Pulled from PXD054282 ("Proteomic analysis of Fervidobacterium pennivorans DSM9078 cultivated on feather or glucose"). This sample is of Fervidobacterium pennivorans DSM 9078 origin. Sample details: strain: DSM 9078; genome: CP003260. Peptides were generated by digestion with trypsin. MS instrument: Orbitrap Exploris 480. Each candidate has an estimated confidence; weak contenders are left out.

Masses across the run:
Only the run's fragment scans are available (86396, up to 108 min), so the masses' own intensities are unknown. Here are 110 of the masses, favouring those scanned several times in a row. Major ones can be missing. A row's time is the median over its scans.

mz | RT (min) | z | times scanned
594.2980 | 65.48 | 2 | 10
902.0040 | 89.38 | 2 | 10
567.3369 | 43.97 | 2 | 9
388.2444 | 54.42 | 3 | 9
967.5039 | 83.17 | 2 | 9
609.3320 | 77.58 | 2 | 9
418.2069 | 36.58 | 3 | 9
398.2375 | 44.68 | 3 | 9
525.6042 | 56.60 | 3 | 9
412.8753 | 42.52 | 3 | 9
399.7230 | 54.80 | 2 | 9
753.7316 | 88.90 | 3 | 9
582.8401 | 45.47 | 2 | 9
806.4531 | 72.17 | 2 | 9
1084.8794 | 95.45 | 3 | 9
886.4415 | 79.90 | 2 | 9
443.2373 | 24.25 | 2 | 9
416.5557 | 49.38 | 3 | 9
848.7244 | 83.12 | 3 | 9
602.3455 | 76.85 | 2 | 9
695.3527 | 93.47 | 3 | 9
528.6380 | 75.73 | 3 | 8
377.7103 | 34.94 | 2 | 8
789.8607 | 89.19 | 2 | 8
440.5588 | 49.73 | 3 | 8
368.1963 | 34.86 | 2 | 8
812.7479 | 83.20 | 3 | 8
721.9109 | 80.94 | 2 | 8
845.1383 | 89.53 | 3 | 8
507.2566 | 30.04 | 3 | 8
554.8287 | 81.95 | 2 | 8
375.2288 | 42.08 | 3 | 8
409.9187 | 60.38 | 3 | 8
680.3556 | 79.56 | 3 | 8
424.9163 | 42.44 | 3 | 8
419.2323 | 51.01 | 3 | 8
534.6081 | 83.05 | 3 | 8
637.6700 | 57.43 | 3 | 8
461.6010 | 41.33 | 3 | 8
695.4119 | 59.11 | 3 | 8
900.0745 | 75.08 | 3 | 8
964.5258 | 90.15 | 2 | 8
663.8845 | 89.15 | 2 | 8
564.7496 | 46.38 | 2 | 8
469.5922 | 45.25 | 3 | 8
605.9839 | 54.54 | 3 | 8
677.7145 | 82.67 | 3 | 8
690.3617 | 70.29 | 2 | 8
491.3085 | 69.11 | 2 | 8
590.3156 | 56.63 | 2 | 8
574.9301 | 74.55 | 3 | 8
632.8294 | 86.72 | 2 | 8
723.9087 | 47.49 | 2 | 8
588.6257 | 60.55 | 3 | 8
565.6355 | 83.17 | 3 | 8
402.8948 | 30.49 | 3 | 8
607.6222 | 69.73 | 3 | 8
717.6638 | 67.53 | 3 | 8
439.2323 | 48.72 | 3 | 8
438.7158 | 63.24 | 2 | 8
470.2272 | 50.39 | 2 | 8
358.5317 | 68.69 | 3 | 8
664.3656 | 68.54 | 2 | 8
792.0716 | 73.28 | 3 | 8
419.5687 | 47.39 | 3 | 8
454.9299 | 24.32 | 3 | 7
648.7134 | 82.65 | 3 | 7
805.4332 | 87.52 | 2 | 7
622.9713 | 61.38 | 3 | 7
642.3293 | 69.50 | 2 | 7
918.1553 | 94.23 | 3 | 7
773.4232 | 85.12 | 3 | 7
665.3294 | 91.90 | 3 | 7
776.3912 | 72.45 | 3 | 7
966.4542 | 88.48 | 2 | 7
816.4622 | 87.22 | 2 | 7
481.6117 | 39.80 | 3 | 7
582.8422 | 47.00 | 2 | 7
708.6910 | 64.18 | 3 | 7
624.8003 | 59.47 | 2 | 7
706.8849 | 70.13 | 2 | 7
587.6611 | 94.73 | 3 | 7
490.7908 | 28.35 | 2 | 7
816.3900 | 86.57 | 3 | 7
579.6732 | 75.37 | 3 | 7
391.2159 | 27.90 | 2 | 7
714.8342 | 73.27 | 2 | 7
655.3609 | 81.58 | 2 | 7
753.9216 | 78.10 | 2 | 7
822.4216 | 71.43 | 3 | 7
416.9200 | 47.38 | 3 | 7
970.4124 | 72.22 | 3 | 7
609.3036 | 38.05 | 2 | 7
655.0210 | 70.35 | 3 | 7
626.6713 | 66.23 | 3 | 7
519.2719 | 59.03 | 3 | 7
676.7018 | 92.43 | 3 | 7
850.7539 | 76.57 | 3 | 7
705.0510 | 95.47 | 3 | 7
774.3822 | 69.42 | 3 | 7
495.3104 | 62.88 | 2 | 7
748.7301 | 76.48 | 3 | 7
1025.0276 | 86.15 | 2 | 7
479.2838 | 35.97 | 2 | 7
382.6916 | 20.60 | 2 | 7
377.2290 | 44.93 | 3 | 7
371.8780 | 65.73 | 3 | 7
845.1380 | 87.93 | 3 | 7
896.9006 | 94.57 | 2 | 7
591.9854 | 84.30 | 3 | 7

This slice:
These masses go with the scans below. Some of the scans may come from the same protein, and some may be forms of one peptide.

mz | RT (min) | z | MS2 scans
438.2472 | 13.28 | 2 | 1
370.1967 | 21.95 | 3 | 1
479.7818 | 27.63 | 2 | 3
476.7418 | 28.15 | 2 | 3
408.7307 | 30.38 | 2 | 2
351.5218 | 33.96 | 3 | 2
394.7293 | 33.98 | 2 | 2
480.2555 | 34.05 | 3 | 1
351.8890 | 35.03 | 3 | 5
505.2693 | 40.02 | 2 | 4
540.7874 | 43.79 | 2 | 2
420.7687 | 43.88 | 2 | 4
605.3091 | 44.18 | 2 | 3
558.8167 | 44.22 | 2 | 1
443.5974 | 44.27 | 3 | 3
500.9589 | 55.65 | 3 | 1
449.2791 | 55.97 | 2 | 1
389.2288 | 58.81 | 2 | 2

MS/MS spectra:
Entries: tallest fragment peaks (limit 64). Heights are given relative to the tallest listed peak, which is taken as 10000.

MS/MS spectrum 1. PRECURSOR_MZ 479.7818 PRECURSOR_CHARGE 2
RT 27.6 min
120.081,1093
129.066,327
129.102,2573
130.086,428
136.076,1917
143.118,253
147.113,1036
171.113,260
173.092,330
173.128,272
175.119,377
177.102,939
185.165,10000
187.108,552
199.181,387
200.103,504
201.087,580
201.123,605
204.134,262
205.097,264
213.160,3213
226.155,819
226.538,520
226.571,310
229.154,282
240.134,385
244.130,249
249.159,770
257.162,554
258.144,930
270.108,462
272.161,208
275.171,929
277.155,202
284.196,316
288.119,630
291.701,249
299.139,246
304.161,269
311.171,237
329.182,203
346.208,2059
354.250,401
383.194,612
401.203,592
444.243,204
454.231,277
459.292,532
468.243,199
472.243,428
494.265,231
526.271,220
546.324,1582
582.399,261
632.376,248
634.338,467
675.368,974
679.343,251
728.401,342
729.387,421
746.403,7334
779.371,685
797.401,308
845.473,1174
Ions assigned: 147.113 is y1 +K, 275.171 is y2 +Q, 346.208 is y3 +A, 459.292 is y4 +I, 546.324 is y5 +S, 675.368 is y6 +E, 746.403 is y7 +A, 845.473 is y8 +V, 213.160 is b2 +LV, 284.196 is b3 +A, 129.102 is y1-H2O, 130.086 is y1-NH3, 257.162 is y2-H2O, 258.144 is y2-NH3, 329.182 is y3-NH3, 185.165 is a2, 143.118 is int(VA-CO), 171.113 is int(VA), 173.092 is int(AE-CO), 173.128 is int(SI-CO), 200.103 is int(AQ), 201.087 is int(AE), 201.123 is int(SI), 270.108 is int(AES-H2O), 272.161 is int(SIA), 288.119 is int(AES), 401.203 is int(AESI)
Putative peptide: LVAESIAQK - almost certain, 99%
Protein: Small ribosomal subunit protein uS3 (rpsC, H9UD91)

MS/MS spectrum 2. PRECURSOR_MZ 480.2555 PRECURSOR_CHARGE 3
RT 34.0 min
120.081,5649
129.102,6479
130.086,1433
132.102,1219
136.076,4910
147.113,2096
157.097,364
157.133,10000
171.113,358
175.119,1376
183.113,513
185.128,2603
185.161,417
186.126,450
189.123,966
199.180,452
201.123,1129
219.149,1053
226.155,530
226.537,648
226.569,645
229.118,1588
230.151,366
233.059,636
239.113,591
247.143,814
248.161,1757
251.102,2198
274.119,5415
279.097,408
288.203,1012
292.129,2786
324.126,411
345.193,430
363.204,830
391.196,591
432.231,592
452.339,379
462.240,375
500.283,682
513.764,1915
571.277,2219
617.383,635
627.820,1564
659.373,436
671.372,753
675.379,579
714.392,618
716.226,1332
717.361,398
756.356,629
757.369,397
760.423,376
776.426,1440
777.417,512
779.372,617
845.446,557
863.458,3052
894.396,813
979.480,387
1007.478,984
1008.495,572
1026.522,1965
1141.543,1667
Ions assigned: 147.113 is y1 +K, 248.161 is y2 +T, 675.379 is y6, 776.426 is y7 +T, 863.458 is y8 +S, 432.231 is y8++, 1026.522 is y9 +Y, 513.764 is y9++, 1141.543 is y10 +D, 571.277 is y10++, 627.820 is y11++ +I, 185.128 is b2 +AI, 129.102 is y1-H2O, 130.086 is y1-NH3, 230.151 is y2-H2O, 845.446 is y8-H2O, 157.133 is a2, 201.123 is int(ID-CO), 229.118 is int(ID), 251.102 is int(YS), 279.097 is int(DY), 136.076 is immonium Y
Putative peptide: AIIDYSTARAETK - almost certain, 99%
Protein: Small ribosomal subunit protein uS3 (rpsC, H9UD91)

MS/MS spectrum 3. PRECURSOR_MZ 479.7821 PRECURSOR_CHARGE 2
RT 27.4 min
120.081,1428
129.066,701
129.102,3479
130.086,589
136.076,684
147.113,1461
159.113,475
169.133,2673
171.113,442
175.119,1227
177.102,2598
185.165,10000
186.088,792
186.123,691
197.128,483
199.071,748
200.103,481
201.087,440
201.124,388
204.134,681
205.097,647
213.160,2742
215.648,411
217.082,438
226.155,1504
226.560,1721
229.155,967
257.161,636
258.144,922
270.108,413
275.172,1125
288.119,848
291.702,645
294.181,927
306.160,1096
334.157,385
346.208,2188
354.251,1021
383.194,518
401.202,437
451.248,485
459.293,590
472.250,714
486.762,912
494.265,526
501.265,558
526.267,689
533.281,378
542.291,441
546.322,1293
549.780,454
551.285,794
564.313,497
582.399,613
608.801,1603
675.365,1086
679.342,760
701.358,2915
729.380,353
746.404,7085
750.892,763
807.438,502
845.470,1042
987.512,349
The same precursor as scan 1 and at about the same time. Shared peaks include scan 1's y1, y2, y3, y4, y5, y6, y7 and y8.
Ions assigned: 147.113 is y1 +K, 275.172 is y2 +Q, 346.208 is y3 +A, 459.293 is y4 +I, 546.322 is y5 +S, 675.365 is y6 +E, 746.404 is y7 +A, 845.470 is y8 +V, 213.160 is b2 +LV, 129.102 is y1-H2O, 130.086 is y1-NH3, 257.161 is y2-H2O, 258.144 is y2-NH3, 729.380 is y7-NH3, 185.165 is a2, 171.113 is int(VA), 199.071 is int(ES-H2O), 200.103 is int(AQ), 201.087 is int(AE), 201.124 is int(SI), 217.082 is int(ES), 270.108 is int(AES-H2O), 288.119 is int(AES), 401.202 is int(AESI)
Putative peptide: LVAESIAQK - almost certain, 99%
Protein: Small ribosomal subunit protein uS3 (rpsC, H9UD91)

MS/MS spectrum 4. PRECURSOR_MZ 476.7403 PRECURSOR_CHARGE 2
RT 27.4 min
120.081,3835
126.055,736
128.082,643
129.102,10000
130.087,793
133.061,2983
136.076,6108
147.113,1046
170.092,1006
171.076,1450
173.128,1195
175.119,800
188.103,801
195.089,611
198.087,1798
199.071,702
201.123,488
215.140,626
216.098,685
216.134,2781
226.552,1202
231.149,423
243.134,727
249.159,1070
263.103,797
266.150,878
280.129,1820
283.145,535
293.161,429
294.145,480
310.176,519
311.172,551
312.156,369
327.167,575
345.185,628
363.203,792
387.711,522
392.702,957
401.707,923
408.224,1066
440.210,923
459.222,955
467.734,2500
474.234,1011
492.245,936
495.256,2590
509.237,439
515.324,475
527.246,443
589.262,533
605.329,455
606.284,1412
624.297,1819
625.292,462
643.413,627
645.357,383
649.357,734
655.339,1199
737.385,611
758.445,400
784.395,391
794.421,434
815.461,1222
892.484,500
Ions assigned: 133.061 is y1 +N, 280.129 is y2 +F, 408.224 is y3 +K, 495.256 is y4 +S, 624.297 is y5 +E, 737.385 is y6 +L, 216.098 is b2 +QS, 263.103 is y2-NH3, 606.284 is y5-H2O, 198.087 is b2-H2O, 199.071 is b2-NH3, 311.172 is b3-H2O, 312.156 is b3-NH3, 440.210 is b4-H2O, 527.246 is b5-H2O, 655.339 is b6-H2O, 401.707 is b7-H2O++, 188.103 is a2, 467.734 is p-H2O++, 363.203 is int(SKF), 492.245 is int(ESKF), 120.081 is immonium F
Putative peptide: QSLESKFN - almost certain, 99%
Protein: Small ribosomal subunit protein uS3 (rpsC, H9UD91)

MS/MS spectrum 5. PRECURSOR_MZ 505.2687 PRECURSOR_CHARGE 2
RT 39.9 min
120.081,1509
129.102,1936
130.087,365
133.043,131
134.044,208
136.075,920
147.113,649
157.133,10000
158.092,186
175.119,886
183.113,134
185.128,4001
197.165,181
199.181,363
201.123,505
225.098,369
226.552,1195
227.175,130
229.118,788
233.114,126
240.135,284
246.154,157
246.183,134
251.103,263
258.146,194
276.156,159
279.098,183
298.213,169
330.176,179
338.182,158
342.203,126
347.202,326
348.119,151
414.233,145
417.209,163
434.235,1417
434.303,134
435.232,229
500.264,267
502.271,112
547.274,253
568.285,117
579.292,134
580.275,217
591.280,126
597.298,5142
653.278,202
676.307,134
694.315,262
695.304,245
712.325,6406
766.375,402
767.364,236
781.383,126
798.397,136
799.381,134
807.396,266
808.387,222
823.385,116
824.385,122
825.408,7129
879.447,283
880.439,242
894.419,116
Against scan 2, the neutral mass is about 429.22 Da lighter. Shared peaks include scan 2's b2. Shifted by that mass: that scan's y6 to 246.154 (y2 here), y7 to 347.202 (y3 here), y8 to 434.235 (y4 here), y9 to 597.298 (y5 here), y10 to 712.325 (y6 here).
Ions assigned: 175.119 is y1 +R, 246.154 is y2 +A, 347.202 is y3 +T, 434.235 is y4 +S, 597.298 is y5 +Y, 712.325 is y6 +D, 825.408 is y7 +I, 185.128 is b2 +AI, 298.213 is b3 +I, 158.092 is y1-NH3, 330.176 is y3-NH3, 417.209 is y4-NH3, 579.292 is y5-H2O, 580.275 is y5-NH3, 694.315 is y6-H2O, 695.304 is y6-NH3, 807.396 is y7-H2O, 808.387 is y7-NH3, 157.133 is a2, 199.181 is int(II-CO), 201.123 is int(ID-CO), 227.175 is int(II), 229.118 is int(ID), 251.103 is int(YS), 279.098 is int(DY), 342.203 is int(IID), 136.075 is immonium Y
Putative peptide: AIIDYSTAR - almost certain, 99%
Protein: Small ribosomal subunit protein uS3 (rpsC, H9UD91)

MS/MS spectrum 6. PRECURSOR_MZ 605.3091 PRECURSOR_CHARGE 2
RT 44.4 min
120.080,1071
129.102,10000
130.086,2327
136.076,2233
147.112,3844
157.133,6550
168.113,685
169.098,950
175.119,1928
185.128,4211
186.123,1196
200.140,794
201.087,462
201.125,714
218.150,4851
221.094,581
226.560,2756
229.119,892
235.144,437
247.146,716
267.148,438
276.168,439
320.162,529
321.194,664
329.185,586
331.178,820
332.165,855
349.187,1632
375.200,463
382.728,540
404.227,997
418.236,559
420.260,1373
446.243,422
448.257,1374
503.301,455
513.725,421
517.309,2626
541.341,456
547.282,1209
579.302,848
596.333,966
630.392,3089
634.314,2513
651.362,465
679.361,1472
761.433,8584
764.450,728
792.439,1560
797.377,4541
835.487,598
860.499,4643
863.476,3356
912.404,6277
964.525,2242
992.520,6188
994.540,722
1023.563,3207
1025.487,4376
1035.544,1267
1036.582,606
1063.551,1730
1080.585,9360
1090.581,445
Against scan 5, this peptide measures about 200.08 Da heavier. Shared peaks include scan 5's b2. Moved by the same mass: scan 5's y1 to 375.200 (y3 here), y3 to 547.282 (y5 here), y4 to 634.314 (y6 here), y5 to 797.377 (y7 here), y6 to 912.404 (y8 here).
Ions assigned: 375.200 is y3 +RAE, 547.282 is y5 +TA, 634.314 is y6 +S, 797.377 is y7 +Y, 912.404 is y8 +D, 1025.487 is y9 +I, 185.128 is b2 +AI, 201.087 is y2-H2O, 157.133 is a2, 136.076 is immonium Y
Putative peptide: AIIDYSTARAE - almost certain, 99%
Protein: Small ribosomal subunit protein uS3 (rpsC, H9UD91)

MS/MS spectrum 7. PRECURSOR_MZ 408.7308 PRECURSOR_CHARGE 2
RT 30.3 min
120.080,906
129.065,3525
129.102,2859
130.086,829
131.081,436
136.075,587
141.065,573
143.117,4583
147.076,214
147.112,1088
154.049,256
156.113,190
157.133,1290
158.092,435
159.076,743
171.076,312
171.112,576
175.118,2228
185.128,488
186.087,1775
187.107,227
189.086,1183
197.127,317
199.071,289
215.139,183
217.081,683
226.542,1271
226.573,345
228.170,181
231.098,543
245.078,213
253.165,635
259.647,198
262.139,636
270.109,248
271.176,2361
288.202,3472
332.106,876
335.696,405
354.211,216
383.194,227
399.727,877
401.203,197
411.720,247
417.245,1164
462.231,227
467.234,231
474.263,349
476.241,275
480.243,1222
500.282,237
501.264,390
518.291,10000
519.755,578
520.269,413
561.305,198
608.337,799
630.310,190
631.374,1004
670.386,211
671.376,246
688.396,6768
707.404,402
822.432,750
Ions assigned: 175.118 is y1 +R, 288.202 is y2 +L, 417.245 is y3 +E, 518.291 is y4 +T, 259.647 is y4++, 631.374 is y5 +I, 688.396 is y6 +G, 129.065 is b2 +GA, 186.087 is b3 +G, 271.176 is y2-NH3, 500.282 is y4-H2O, 501.264 is y4-NH3, 670.386 is y6-H2O, 671.376 is y6-NH3, 335.696 is y6-H2O++, 158.092 is a3, 399.727 is p-H2O++, 143.117 is int(GI-CO), 171.112 is int(GI), 197.127 is int(IT-H2O), 215.139 is int(IT), 231.098 is int(TE)
Putative peptide: GAGITELR - almost certain, 99%
Protein: Small ribosomal subunit protein uS3 (rpsC, H9UD91)
Probable co-eluting peptide: LASEDVKAFDK [z=3] - 147.112 is y1, 185.128 is b2, 262.139 is y2, 401.203 is b4, 480.243 is y4, 608.337 is y5, 707.404 is y6, 822.432 is y7

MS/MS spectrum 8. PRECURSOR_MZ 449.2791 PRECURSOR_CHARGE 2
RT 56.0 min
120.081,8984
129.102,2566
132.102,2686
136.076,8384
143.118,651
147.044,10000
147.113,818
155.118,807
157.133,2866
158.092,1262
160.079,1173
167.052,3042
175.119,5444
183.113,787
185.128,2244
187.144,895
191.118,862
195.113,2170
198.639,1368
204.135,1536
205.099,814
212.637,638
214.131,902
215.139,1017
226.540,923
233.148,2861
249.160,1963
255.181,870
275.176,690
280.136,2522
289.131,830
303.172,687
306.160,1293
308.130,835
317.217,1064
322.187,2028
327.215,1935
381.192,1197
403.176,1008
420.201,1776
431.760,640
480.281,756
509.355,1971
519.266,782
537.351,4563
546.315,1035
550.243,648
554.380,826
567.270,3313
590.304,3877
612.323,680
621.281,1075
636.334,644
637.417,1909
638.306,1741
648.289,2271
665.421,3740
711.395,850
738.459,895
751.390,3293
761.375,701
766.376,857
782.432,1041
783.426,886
Ions assigned: 132.102 is y1 +L, 233.148 is y2 +T, 214.131 is b2 +GR, 327.215 is b3 +L, 212.637 is b4++ +P, 537.351 is b5 +L, 215.139 is y2-H2O, 509.355 is a5
Putative peptide: GRLPLQTL - highly likely, 85%
Protein: Small ribosomal subunit protein uS3 (rpsC, H9UD91)

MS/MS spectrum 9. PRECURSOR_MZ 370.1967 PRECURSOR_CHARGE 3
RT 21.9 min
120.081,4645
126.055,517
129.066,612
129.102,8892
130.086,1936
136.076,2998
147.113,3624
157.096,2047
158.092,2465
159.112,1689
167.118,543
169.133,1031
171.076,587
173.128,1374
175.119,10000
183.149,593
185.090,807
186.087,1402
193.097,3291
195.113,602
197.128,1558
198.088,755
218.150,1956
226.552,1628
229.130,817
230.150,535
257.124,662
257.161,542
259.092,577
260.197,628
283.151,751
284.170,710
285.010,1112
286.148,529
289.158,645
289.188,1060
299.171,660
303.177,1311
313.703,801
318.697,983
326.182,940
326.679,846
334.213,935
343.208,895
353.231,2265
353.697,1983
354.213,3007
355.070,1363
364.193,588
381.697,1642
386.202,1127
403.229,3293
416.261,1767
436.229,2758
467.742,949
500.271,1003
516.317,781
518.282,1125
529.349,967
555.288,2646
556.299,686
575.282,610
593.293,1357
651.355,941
Compared with scan 4, the neutral mass is about 156.10 Da heavier. Moved by the same mass: that scan's y1 to 289.158 (y2 here), y2 to 436.229 (y3 here), y4 to 651.355 (y5 here).
Ions assigned: 175.119 is y1 +R, 289.158 is y2 +N, 436.229 is y3 +F, 651.355 is y5 +SK, 326.182 is y5++, 158.092 is y1-NH3, 381.697 is y6-H2O++, 198.088 is b2-H2O, 364.193 is p-H2O+++, 120.081 is immonium F
Putative peptide: QSLESKFNR - almost certain, 98%
Protein: Small ribosomal subunit protein uS3 (rpsC, H9UD91)
Probable co-eluting peptide: TKESFINAAK [z=3] - 147.113 is y1, 218.150 is y2, 230.150 is b2, 289.188 is y3, 403.229 is y4, 516.317 is y5, 593.293 is b5

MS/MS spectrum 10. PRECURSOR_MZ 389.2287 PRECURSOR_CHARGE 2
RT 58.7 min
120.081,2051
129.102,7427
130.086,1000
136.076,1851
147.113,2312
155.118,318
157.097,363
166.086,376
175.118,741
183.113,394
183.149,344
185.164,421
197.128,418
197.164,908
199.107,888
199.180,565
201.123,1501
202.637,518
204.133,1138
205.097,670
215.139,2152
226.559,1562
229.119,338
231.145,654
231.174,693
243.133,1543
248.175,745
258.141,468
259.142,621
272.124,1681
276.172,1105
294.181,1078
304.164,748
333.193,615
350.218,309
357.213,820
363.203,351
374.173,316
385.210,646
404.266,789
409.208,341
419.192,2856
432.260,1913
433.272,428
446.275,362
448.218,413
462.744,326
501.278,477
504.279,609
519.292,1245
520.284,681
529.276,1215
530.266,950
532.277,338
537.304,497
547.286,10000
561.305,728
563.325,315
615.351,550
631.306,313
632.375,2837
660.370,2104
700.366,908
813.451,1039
Ions assigned: 231.174 is y2 +IV, 276.172 is b2 +KF, 333.193 is b3 +G, 432.260 is b4 +V, 547.286 is b5 +D, 660.370 is b6 +I, 259.142 is b2-NH3, 529.276 is b5-H2O, 530.266 is b5-NH3, 248.175 is a2, 404.266 is a4, 519.292 is a5, 632.375 is a6, 272.124 is int(GVD), 304.164 is int(FGV), 385.210 is int(GVDI), 419.192 is int(FGVD), 120.081 is immonium F
Putative peptide: KFGVDIV - highly likely, 95%
Protein: Small ribosomal subunit protein uS3 (rpsC, H9UD91)

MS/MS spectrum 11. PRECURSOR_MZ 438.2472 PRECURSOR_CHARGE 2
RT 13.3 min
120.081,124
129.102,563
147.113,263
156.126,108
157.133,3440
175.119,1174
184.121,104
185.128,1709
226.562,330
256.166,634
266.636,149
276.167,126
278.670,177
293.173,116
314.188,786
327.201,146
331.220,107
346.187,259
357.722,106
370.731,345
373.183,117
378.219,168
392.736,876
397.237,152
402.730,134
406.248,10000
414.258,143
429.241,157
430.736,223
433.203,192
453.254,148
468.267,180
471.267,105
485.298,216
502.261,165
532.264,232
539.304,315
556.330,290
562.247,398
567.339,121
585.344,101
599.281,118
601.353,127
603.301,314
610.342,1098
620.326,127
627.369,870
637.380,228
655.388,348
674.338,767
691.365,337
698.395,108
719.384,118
Ions assigned: 175.119 is y1 +R, 331.220 is y2 +R, 620.326 is y5 +AAM(ox), 691.365 is y6 +A, 346.187 is y6++, 402.730 is y7++ +I, 185.128 is b2 +AI, 256.166 is b3 +A, 327.201 is b4 +A, 414.258 is y3-CH4SO, 485.298 is y4-CH4SO, 532.264 is y4-NH3, 266.636 is y4-NH3++, 556.330 is y5-CH4SO, 603.301 is y5-NH3, 627.369 is y6-CH4SO, 674.338 is y6-NH3, 314.188 is y6-CH4SO++, 370.731 is y7-CH4SO++, 637.380 is b7-CH4SO, 157.133 is a2, 406.248 is p-CH4SO++, 429.241 is p-H2O++
Putative peptide: AIAAAM(ox)RR - almost certain, 99%
Protein: Small ribosomal subunit protein uS3 (rpsC, H9UD91)

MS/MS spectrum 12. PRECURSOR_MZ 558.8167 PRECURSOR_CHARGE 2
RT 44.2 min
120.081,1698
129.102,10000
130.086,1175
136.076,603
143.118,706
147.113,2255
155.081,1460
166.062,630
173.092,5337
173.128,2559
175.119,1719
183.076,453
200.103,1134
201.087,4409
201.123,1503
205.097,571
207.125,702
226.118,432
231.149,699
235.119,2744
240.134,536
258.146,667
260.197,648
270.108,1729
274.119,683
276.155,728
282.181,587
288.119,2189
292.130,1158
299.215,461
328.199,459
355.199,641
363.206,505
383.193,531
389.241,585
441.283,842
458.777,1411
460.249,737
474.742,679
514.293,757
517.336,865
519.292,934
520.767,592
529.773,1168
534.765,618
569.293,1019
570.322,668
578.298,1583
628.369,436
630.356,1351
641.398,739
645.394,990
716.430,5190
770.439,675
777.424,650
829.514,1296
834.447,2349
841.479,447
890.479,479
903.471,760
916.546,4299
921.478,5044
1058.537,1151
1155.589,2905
Ions assigned: 147.113 is y1 +K, 276.155 is y2 +E, 389.241 is y3 +I, 517.336 is y4 +K, 645.394 is y5 +Q, 716.430 is y6 +A, 829.514 is y7 +I, 916.546 is y8 +S, 458.777 is y8++, 201.087 is b2 +AE, 288.119 is b3 +S, 841.479 is b8, 129.102 is y1-H2O, 130.086 is y1-NH3, 258.146 is y2-H2O, 628.369 is y5-NH3, 514.293 is y9-H2O++, 183.076 is b2-H2O, 270.108 is b3-H2O, 383.193 is b4-H2O, 173.092 is a2, 328.199 is int(AQK), 441.283 is int(IAQK)
Putative peptide: AESIAQKIEK - almost certain, 99%
Protein: Small ribosomal subunit protein uS3 (rpsC, H9UD91)

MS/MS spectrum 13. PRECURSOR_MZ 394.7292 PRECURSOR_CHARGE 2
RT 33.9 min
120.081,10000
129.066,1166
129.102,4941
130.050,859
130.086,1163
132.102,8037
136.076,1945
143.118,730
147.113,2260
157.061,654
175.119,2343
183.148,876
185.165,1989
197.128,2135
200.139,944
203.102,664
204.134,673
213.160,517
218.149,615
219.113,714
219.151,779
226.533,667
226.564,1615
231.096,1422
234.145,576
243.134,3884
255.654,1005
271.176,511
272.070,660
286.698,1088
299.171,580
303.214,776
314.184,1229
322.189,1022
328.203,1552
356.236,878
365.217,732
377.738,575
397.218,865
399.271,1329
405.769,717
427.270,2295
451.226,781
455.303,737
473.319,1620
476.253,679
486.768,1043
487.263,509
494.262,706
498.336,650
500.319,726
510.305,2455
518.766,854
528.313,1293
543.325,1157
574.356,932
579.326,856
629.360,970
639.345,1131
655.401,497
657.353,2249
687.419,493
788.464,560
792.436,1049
Ions assigned: 132.102 is y1 +L, 314.184 is b4, 427.270 is b5 +I, 528.313 is b6 +T, 657.353 is b7 +E, 243.134 is y2-H2O, 510.305 is b6-H2O, 255.654 is b6-H2O++, 639.345 is b7-H2O, 399.271 is a5, 500.319 is a6, 629.360 is a7, 299.171 is int(GAGI)
Putative peptide: KGAGITEL - highly likely, 95%
Protein: Small ribosomal subunit protein uS3 (rpsC, H9UD91)

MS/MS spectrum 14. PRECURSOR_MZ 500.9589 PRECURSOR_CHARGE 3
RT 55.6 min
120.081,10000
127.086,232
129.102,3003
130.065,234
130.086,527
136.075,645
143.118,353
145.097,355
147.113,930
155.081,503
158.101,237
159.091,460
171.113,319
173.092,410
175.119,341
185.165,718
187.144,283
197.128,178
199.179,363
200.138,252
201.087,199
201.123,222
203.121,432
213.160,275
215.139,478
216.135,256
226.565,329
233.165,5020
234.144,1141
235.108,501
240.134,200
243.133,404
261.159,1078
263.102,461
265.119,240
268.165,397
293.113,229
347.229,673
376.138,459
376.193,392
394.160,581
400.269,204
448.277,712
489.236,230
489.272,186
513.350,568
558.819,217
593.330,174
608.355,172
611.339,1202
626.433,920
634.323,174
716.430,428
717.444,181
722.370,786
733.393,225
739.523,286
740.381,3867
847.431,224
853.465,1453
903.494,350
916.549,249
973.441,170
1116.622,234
Relative to scan 12, the neutral mass is about 384.24 Da heavier. Recurring here: that scan's y1, y6 and y8.
Ions assigned: 147.113 is y1 +K, 716.430 is y6, 916.549 is y8 +SI, 1116.622 is y10 +AE, 558.819 is y10++, 608.355 is y11++ +V, 173.092 is b2 +AT, 129.102 is y1-H2O, 130.086 is y1-NH3, 155.081 is b2-H2O, 268.165 is b3-H2O, 145.097 is a2
Putative peptide: ATLVAESIAQKIEK - highly likely, 90%
Protein: Small ribosomal subunit protein uS3 (rpsC, H9UD91)

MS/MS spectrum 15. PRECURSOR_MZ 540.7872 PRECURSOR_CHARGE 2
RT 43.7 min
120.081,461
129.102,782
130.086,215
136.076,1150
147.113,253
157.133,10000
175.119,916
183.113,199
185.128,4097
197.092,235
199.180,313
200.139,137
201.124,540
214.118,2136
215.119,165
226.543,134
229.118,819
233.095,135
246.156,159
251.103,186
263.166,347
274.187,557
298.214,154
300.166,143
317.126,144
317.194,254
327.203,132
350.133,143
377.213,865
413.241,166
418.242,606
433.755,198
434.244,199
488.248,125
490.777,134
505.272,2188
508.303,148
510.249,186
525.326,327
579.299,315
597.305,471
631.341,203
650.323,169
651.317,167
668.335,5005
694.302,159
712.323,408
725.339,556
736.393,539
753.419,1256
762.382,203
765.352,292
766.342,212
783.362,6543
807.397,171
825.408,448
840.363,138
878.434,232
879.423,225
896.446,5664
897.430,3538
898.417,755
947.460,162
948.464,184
Against scan 5, the neutral mass is about 71.04 Da heavier. Shared peaks include that scan's b2 and b3. Moved by the same mass: that scan's y1 to 246.156 (y2 here), y2 to 317.194 (y3 here), y3 to 418.242 (y4 here), y4 to 505.272 (y5 here), y5 to 668.335 (y6 here).
Ions assigned: 246.156 is y2 +RA, 317.194 is y3 +A, 418.242 is y4 +T, 505.272 is y5 +S, 668.335 is y6 +Y, 783.362 is y7 +D, 896.446 is y8 +I, 185.128 is b2 +AI, 298.214 is b3 +I, 413.241 is b4 +D, 300.166 is y3-NH3, 488.248 is y5-NH3, 650.323 is y6-H2O, 765.352 is y7-H2O, 766.342 is y7-NH3, 878.434 is y8-H2O, 879.423 is y8-NH3, 157.133 is a2, 201.124 is int(ID-CO), 229.118 is int(ID), 251.103 is int(YS), 136.076 is immonium Y
Putative peptide: AIIDYSTARA - almost certain, 99%
Protein: Small ribosomal subunit protein uS3 (rpsC, H9UD91)

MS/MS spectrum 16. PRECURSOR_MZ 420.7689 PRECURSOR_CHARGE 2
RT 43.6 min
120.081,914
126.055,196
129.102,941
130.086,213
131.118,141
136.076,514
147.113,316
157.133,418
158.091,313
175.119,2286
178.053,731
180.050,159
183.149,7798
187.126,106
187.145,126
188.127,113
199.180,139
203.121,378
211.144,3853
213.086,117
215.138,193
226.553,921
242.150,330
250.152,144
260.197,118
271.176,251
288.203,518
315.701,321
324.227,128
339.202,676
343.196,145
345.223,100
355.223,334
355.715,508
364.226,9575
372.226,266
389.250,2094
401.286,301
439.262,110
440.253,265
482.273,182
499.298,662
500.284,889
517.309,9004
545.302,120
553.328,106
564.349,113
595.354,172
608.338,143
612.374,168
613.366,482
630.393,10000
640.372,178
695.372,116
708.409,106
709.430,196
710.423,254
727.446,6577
Ions assigned: 175.119 is y1 +R, 288.203 is y2 +L, 389.250 is y3 +T, 517.309 is y4 +Q, 630.393 is y5 +L, 315.701 is y5++, 727.446 is y6 +P, 364.226 is y6++, 211.144 is b2 +LP, 324.227 is b3 +L, 553.328 is b5 +QT, 158.091 is y1-NH3, 271.176 is y2-NH3, 372.226 is y3-NH3, 499.298 is y4-H2O, 500.284 is y4-NH3, 250.152 is y4-H2O++, 613.366 is y5-NH3, 709.430 is y6-H2O, 710.423 is y6-NH3, 355.223 is y6-H2O++, 355.715 is y6-NH3++, 183.149 is a2, 187.145 is int(TL-CO), 215.138 is int(TL), 242.150 is int(LQ), 339.202 is int(PLQ), 343.196 is int(LQT), 440.253 is int(PLQT)
Putative peptide: LPLQTLR - almost certain, 99%
Protein: Small ribosomal subunit protein uS3 (rpsC, H9UD91)

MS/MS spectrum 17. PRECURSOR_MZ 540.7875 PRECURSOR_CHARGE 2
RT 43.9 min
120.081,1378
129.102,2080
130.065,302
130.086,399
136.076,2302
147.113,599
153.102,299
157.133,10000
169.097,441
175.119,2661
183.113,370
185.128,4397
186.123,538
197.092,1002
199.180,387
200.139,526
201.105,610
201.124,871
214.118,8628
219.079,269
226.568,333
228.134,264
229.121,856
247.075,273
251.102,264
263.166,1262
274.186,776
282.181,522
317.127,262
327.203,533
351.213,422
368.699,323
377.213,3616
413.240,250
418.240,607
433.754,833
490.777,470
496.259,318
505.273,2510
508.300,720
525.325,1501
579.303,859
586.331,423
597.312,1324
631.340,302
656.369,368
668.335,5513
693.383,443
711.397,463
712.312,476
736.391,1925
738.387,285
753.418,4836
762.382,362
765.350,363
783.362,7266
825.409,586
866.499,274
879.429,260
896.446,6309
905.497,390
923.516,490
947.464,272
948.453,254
Same precursor as scan 15 and at about the same time. The peaks in common include scan 15's b2, b4, y4, y5, y6, y7 and y8.
Ions assigned: 418.240 is y4, 505.273 is y5 +S, 668.335 is y6 +Y, 783.362 is y7 +D, 896.446 is y8 +I, 185.128 is b2 +AI, 413.240 is b4 +ID, 496.259 is b9++, 765.350 is y7-H2O, 157.133 is a2, 251.102 is int(YS), 136.076 is immonium Y
Putative peptide: AIIDYSTARA - almost certain, 99%
Protein: Small ribosomal subunit protein uS3 (rpsC, H9UD91)

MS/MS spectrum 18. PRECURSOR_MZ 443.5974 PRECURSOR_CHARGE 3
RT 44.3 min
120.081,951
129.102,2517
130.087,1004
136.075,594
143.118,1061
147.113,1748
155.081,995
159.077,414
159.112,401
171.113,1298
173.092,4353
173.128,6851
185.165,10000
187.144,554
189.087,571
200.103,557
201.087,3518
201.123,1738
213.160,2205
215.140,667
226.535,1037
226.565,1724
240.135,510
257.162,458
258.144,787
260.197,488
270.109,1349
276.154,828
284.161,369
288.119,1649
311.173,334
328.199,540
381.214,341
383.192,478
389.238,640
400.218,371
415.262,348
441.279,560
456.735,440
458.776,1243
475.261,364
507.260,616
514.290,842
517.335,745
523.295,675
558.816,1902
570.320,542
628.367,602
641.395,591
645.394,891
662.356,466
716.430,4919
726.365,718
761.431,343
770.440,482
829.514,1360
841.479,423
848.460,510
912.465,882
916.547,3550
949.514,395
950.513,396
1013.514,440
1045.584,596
Compared with scan 14, this peptide measures about 172.08 Da lighter. The peaks in common include that scan's y1, y6, y8 and y10++.
Ions assigned: 147.113 is y1 +K, 276.154 is y2 +E, 389.238 is y3 +I, 517.335 is y4 +K, 645.394 is y5 +Q, 716.430 is y6 +A, 829.514 is y7 +I, 415.262 is y7++, 916.547 is y8 +S, 458.776 is y8++, 1045.584 is y9 +E, 523.295 is y9++, 558.816 is y10++ +A, 213.160 is b2 +LV, 129.102 is y1-H2O, 130.087 is y1-NH3, 258.144 is y2-H2O, 628.367 is y5-NH3, 514.290 is y9-H2O++, 185.165 is a2, 143.118 is int(VA-CO), 171.113 is int(VA), 173.092 is int(AE-CO), 173.128 is int(SI-CO), 200.103 is int(AQ), 201.087 is int(AE), 201.123 is int(SI), 257.162 is int(QK), 270.109 is int(AES-H2O), 288.119 is int(AES), 328.199 is int(AQK), 400.218 is int(SIAQ), 441.279 is int(IAQK)
Putative peptide: LVAESIAQKIEK - almost certain, 99%
Protein: Small ribosomal subunit protein uS3 (rpsC, H9UD91)

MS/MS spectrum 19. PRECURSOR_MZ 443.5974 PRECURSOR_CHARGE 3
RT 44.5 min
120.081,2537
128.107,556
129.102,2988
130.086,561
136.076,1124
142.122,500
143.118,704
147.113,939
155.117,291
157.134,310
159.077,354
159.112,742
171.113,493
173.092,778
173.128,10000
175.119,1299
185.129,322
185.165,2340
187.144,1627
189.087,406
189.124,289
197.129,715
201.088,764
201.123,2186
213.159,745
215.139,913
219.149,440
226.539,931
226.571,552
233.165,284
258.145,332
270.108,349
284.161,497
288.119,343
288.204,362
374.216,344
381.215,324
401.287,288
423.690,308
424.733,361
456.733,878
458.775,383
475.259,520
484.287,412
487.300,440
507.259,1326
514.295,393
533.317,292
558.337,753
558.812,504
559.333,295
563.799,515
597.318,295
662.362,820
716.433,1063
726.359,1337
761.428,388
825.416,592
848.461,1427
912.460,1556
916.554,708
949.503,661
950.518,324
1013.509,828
Same precursor as scan 18 and at about the same time. Shared peaks include scan 18's b2, y1, y6, y8, y8++ and y10++.
Ions assigned: 147.113 is y1 +K, 716.433 is y6, 916.554 is y8 +SI, 458.775 is y8++, 558.812 is y10++ +AE, 213.159 is b2 +LV, 129.102 is y1-H2O, 130.086 is y1-NH3, 258.145 is y2-H2O, 514.295 is y9-H2O++, 185.165 is a2
Putative peptide: LVAESIAQKIEK - about even, 60%
Protein: Small ribosomal subunit protein uS3 (rpsC, H9UD91), if the peptide is right

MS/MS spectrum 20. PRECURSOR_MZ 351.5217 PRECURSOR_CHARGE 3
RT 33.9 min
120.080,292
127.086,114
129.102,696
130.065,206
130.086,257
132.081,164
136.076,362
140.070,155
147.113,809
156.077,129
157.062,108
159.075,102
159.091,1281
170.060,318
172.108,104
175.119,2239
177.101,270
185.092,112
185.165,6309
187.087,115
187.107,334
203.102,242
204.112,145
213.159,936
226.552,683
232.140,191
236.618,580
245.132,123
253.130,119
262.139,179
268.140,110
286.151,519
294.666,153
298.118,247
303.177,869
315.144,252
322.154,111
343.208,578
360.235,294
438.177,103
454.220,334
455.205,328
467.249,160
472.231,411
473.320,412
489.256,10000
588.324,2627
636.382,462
Ions assigned: 175.119 is y1 +R, 232.140 is y2 +G, 360.235 is y3 +K, 473.320 is y4 +L, 636.382 is y5 +Y, 343.208 is y3-NH3, 172.108 is y3-NH3++, 467.249 is y7-H2O++, 203.102 is a2, 136.076 is immonium Y, 159.091 is immonium W
Putative peptide: TEWYLKGR - almost certain, 99%
Protein: Small ribosomal subunit protein uS3 (rpsC, H9UD91)

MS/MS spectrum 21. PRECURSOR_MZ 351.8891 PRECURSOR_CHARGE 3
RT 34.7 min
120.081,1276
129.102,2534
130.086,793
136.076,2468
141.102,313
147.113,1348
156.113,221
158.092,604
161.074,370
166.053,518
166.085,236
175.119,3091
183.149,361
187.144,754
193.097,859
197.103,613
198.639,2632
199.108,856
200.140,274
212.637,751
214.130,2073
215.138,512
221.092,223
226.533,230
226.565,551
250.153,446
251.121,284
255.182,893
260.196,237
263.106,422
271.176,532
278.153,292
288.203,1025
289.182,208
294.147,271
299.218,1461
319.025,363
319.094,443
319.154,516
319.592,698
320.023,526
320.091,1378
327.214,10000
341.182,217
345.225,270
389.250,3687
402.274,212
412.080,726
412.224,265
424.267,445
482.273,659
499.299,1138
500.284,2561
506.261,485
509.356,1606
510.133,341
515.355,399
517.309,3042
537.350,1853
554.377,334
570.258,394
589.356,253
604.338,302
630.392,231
Against scan 8, this peptide measures about 156.10 Da heavier. The peaks in common include scan 8's b2, b3, b4++ and b5. Shifted by that mass: scan 8's y1 to 288.203 (y2 here), y2 to 389.250 (y3 here).
Ions assigned: 175.119 is y1 +R, 288.203 is y2 +L, 389.250 is y3 +T, 517.309 is y4 +Q, 630.392 is y5 +L, 214.130 is b2 +GR, 327.214 is b3 +L, 424.267 is b4 +P, 212.637 is b4++, 537.350 is b5 +L, 158.092 is y1-NH3, 271.176 is y2-NH3, 499.299 is y4-H2O, 500.284 is y4-NH3, 250.153 is y4-H2O++, 197.103 is b2-NH3, 299.218 is a3, 509.356 is a5, 187.144 is int(TL-CO), 215.138 is int(TL)
Putative peptide: GRLPLQTLR - almost certain, 99%
Protein: Small ribosomal subunit protein uS3 (rpsC, H9UD91)

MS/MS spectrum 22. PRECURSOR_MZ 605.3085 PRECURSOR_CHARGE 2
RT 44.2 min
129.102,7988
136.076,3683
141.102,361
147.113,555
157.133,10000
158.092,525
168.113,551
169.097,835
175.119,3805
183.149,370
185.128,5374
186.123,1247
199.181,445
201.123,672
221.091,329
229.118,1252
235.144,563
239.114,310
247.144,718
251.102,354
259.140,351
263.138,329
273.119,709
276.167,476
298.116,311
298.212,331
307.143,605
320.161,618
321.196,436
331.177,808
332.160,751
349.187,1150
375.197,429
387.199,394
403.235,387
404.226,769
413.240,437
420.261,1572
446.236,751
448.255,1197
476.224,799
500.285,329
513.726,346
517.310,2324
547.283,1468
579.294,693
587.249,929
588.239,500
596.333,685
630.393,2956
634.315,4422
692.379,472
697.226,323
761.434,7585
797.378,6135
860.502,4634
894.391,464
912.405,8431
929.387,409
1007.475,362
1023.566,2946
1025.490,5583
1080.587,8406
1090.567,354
The same precursor as scan 6 and at about the same time. Recurring here: scan 6's b2, y3, y5, y6, y7, y8 and y9.
Ions assigned: 375.197 is y3 +RAE, 446.236 is y4 +A, 547.283 is y5 +T, 634.315 is y6 +S, 797.378 is y7 +Y, 912.405 is y8 +D, 1025.490 is y9 +I, 185.128 is b2 +AI, 298.212 is b3 +I, 413.240 is b4 +D, 894.391 is y8-H2O, 1007.475 is y9-H2O, 157.133 is a2, 201.123 is int(ID-CO), 229.118 is int(ID), 251.102 is int(YS), 136.076 is immonium Y
Putative peptide: AIIDYSTARAE - almost certain, 99%
Protein: Small ribosomal subunit protein uS3 (rpsC, H9UD91)

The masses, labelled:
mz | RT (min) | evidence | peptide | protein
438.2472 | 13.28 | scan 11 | AIAAAM(ox)RR | rpsC
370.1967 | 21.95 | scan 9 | QSLESKFNR | rpsC
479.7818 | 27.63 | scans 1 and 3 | LVAESIAQK | rpsC
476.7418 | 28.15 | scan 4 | QSLESKFN | rpsC
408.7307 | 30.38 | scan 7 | GAGITELR | rpsC
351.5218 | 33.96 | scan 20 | TEWYLKGR | rpsC
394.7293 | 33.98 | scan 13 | KGAGITEL | rpsC
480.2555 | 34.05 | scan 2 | AIIDYSTARAETK | rpsC
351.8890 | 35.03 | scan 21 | GRLPLQTLR | rpsC
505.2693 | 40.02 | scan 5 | AIIDYSTAR | rpsC
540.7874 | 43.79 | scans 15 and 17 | AIIDYSTARA | rpsC
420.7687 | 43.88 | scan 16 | LPLQTLR | rpsC
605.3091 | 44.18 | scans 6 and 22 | AIIDYSTARAE | rpsC
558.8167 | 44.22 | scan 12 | AESIAQKIEK | rpsC
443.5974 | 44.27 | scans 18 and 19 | LVAESIAQKIEK | rpsC
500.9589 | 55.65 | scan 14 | ATLVAESIAQKIEK | rpsC
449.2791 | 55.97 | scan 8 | GRLPLQTL | rpsC
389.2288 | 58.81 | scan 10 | KFGVDIV | rpsC

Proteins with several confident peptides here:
- Scans 1, 2, 3, 4, 5, 6, 7, 8, 9, 10, 11, 12, 13, 14, 15, 16, 17, 18, 20, 21 and 22: 18 peptides of Small ribosomal subunit protein uS3 (rpsC, H9UD91). These scans cover residues 80-104, 113-126, 137-144 and 165-192 of its 209 residues. Scan 19 may belong here too.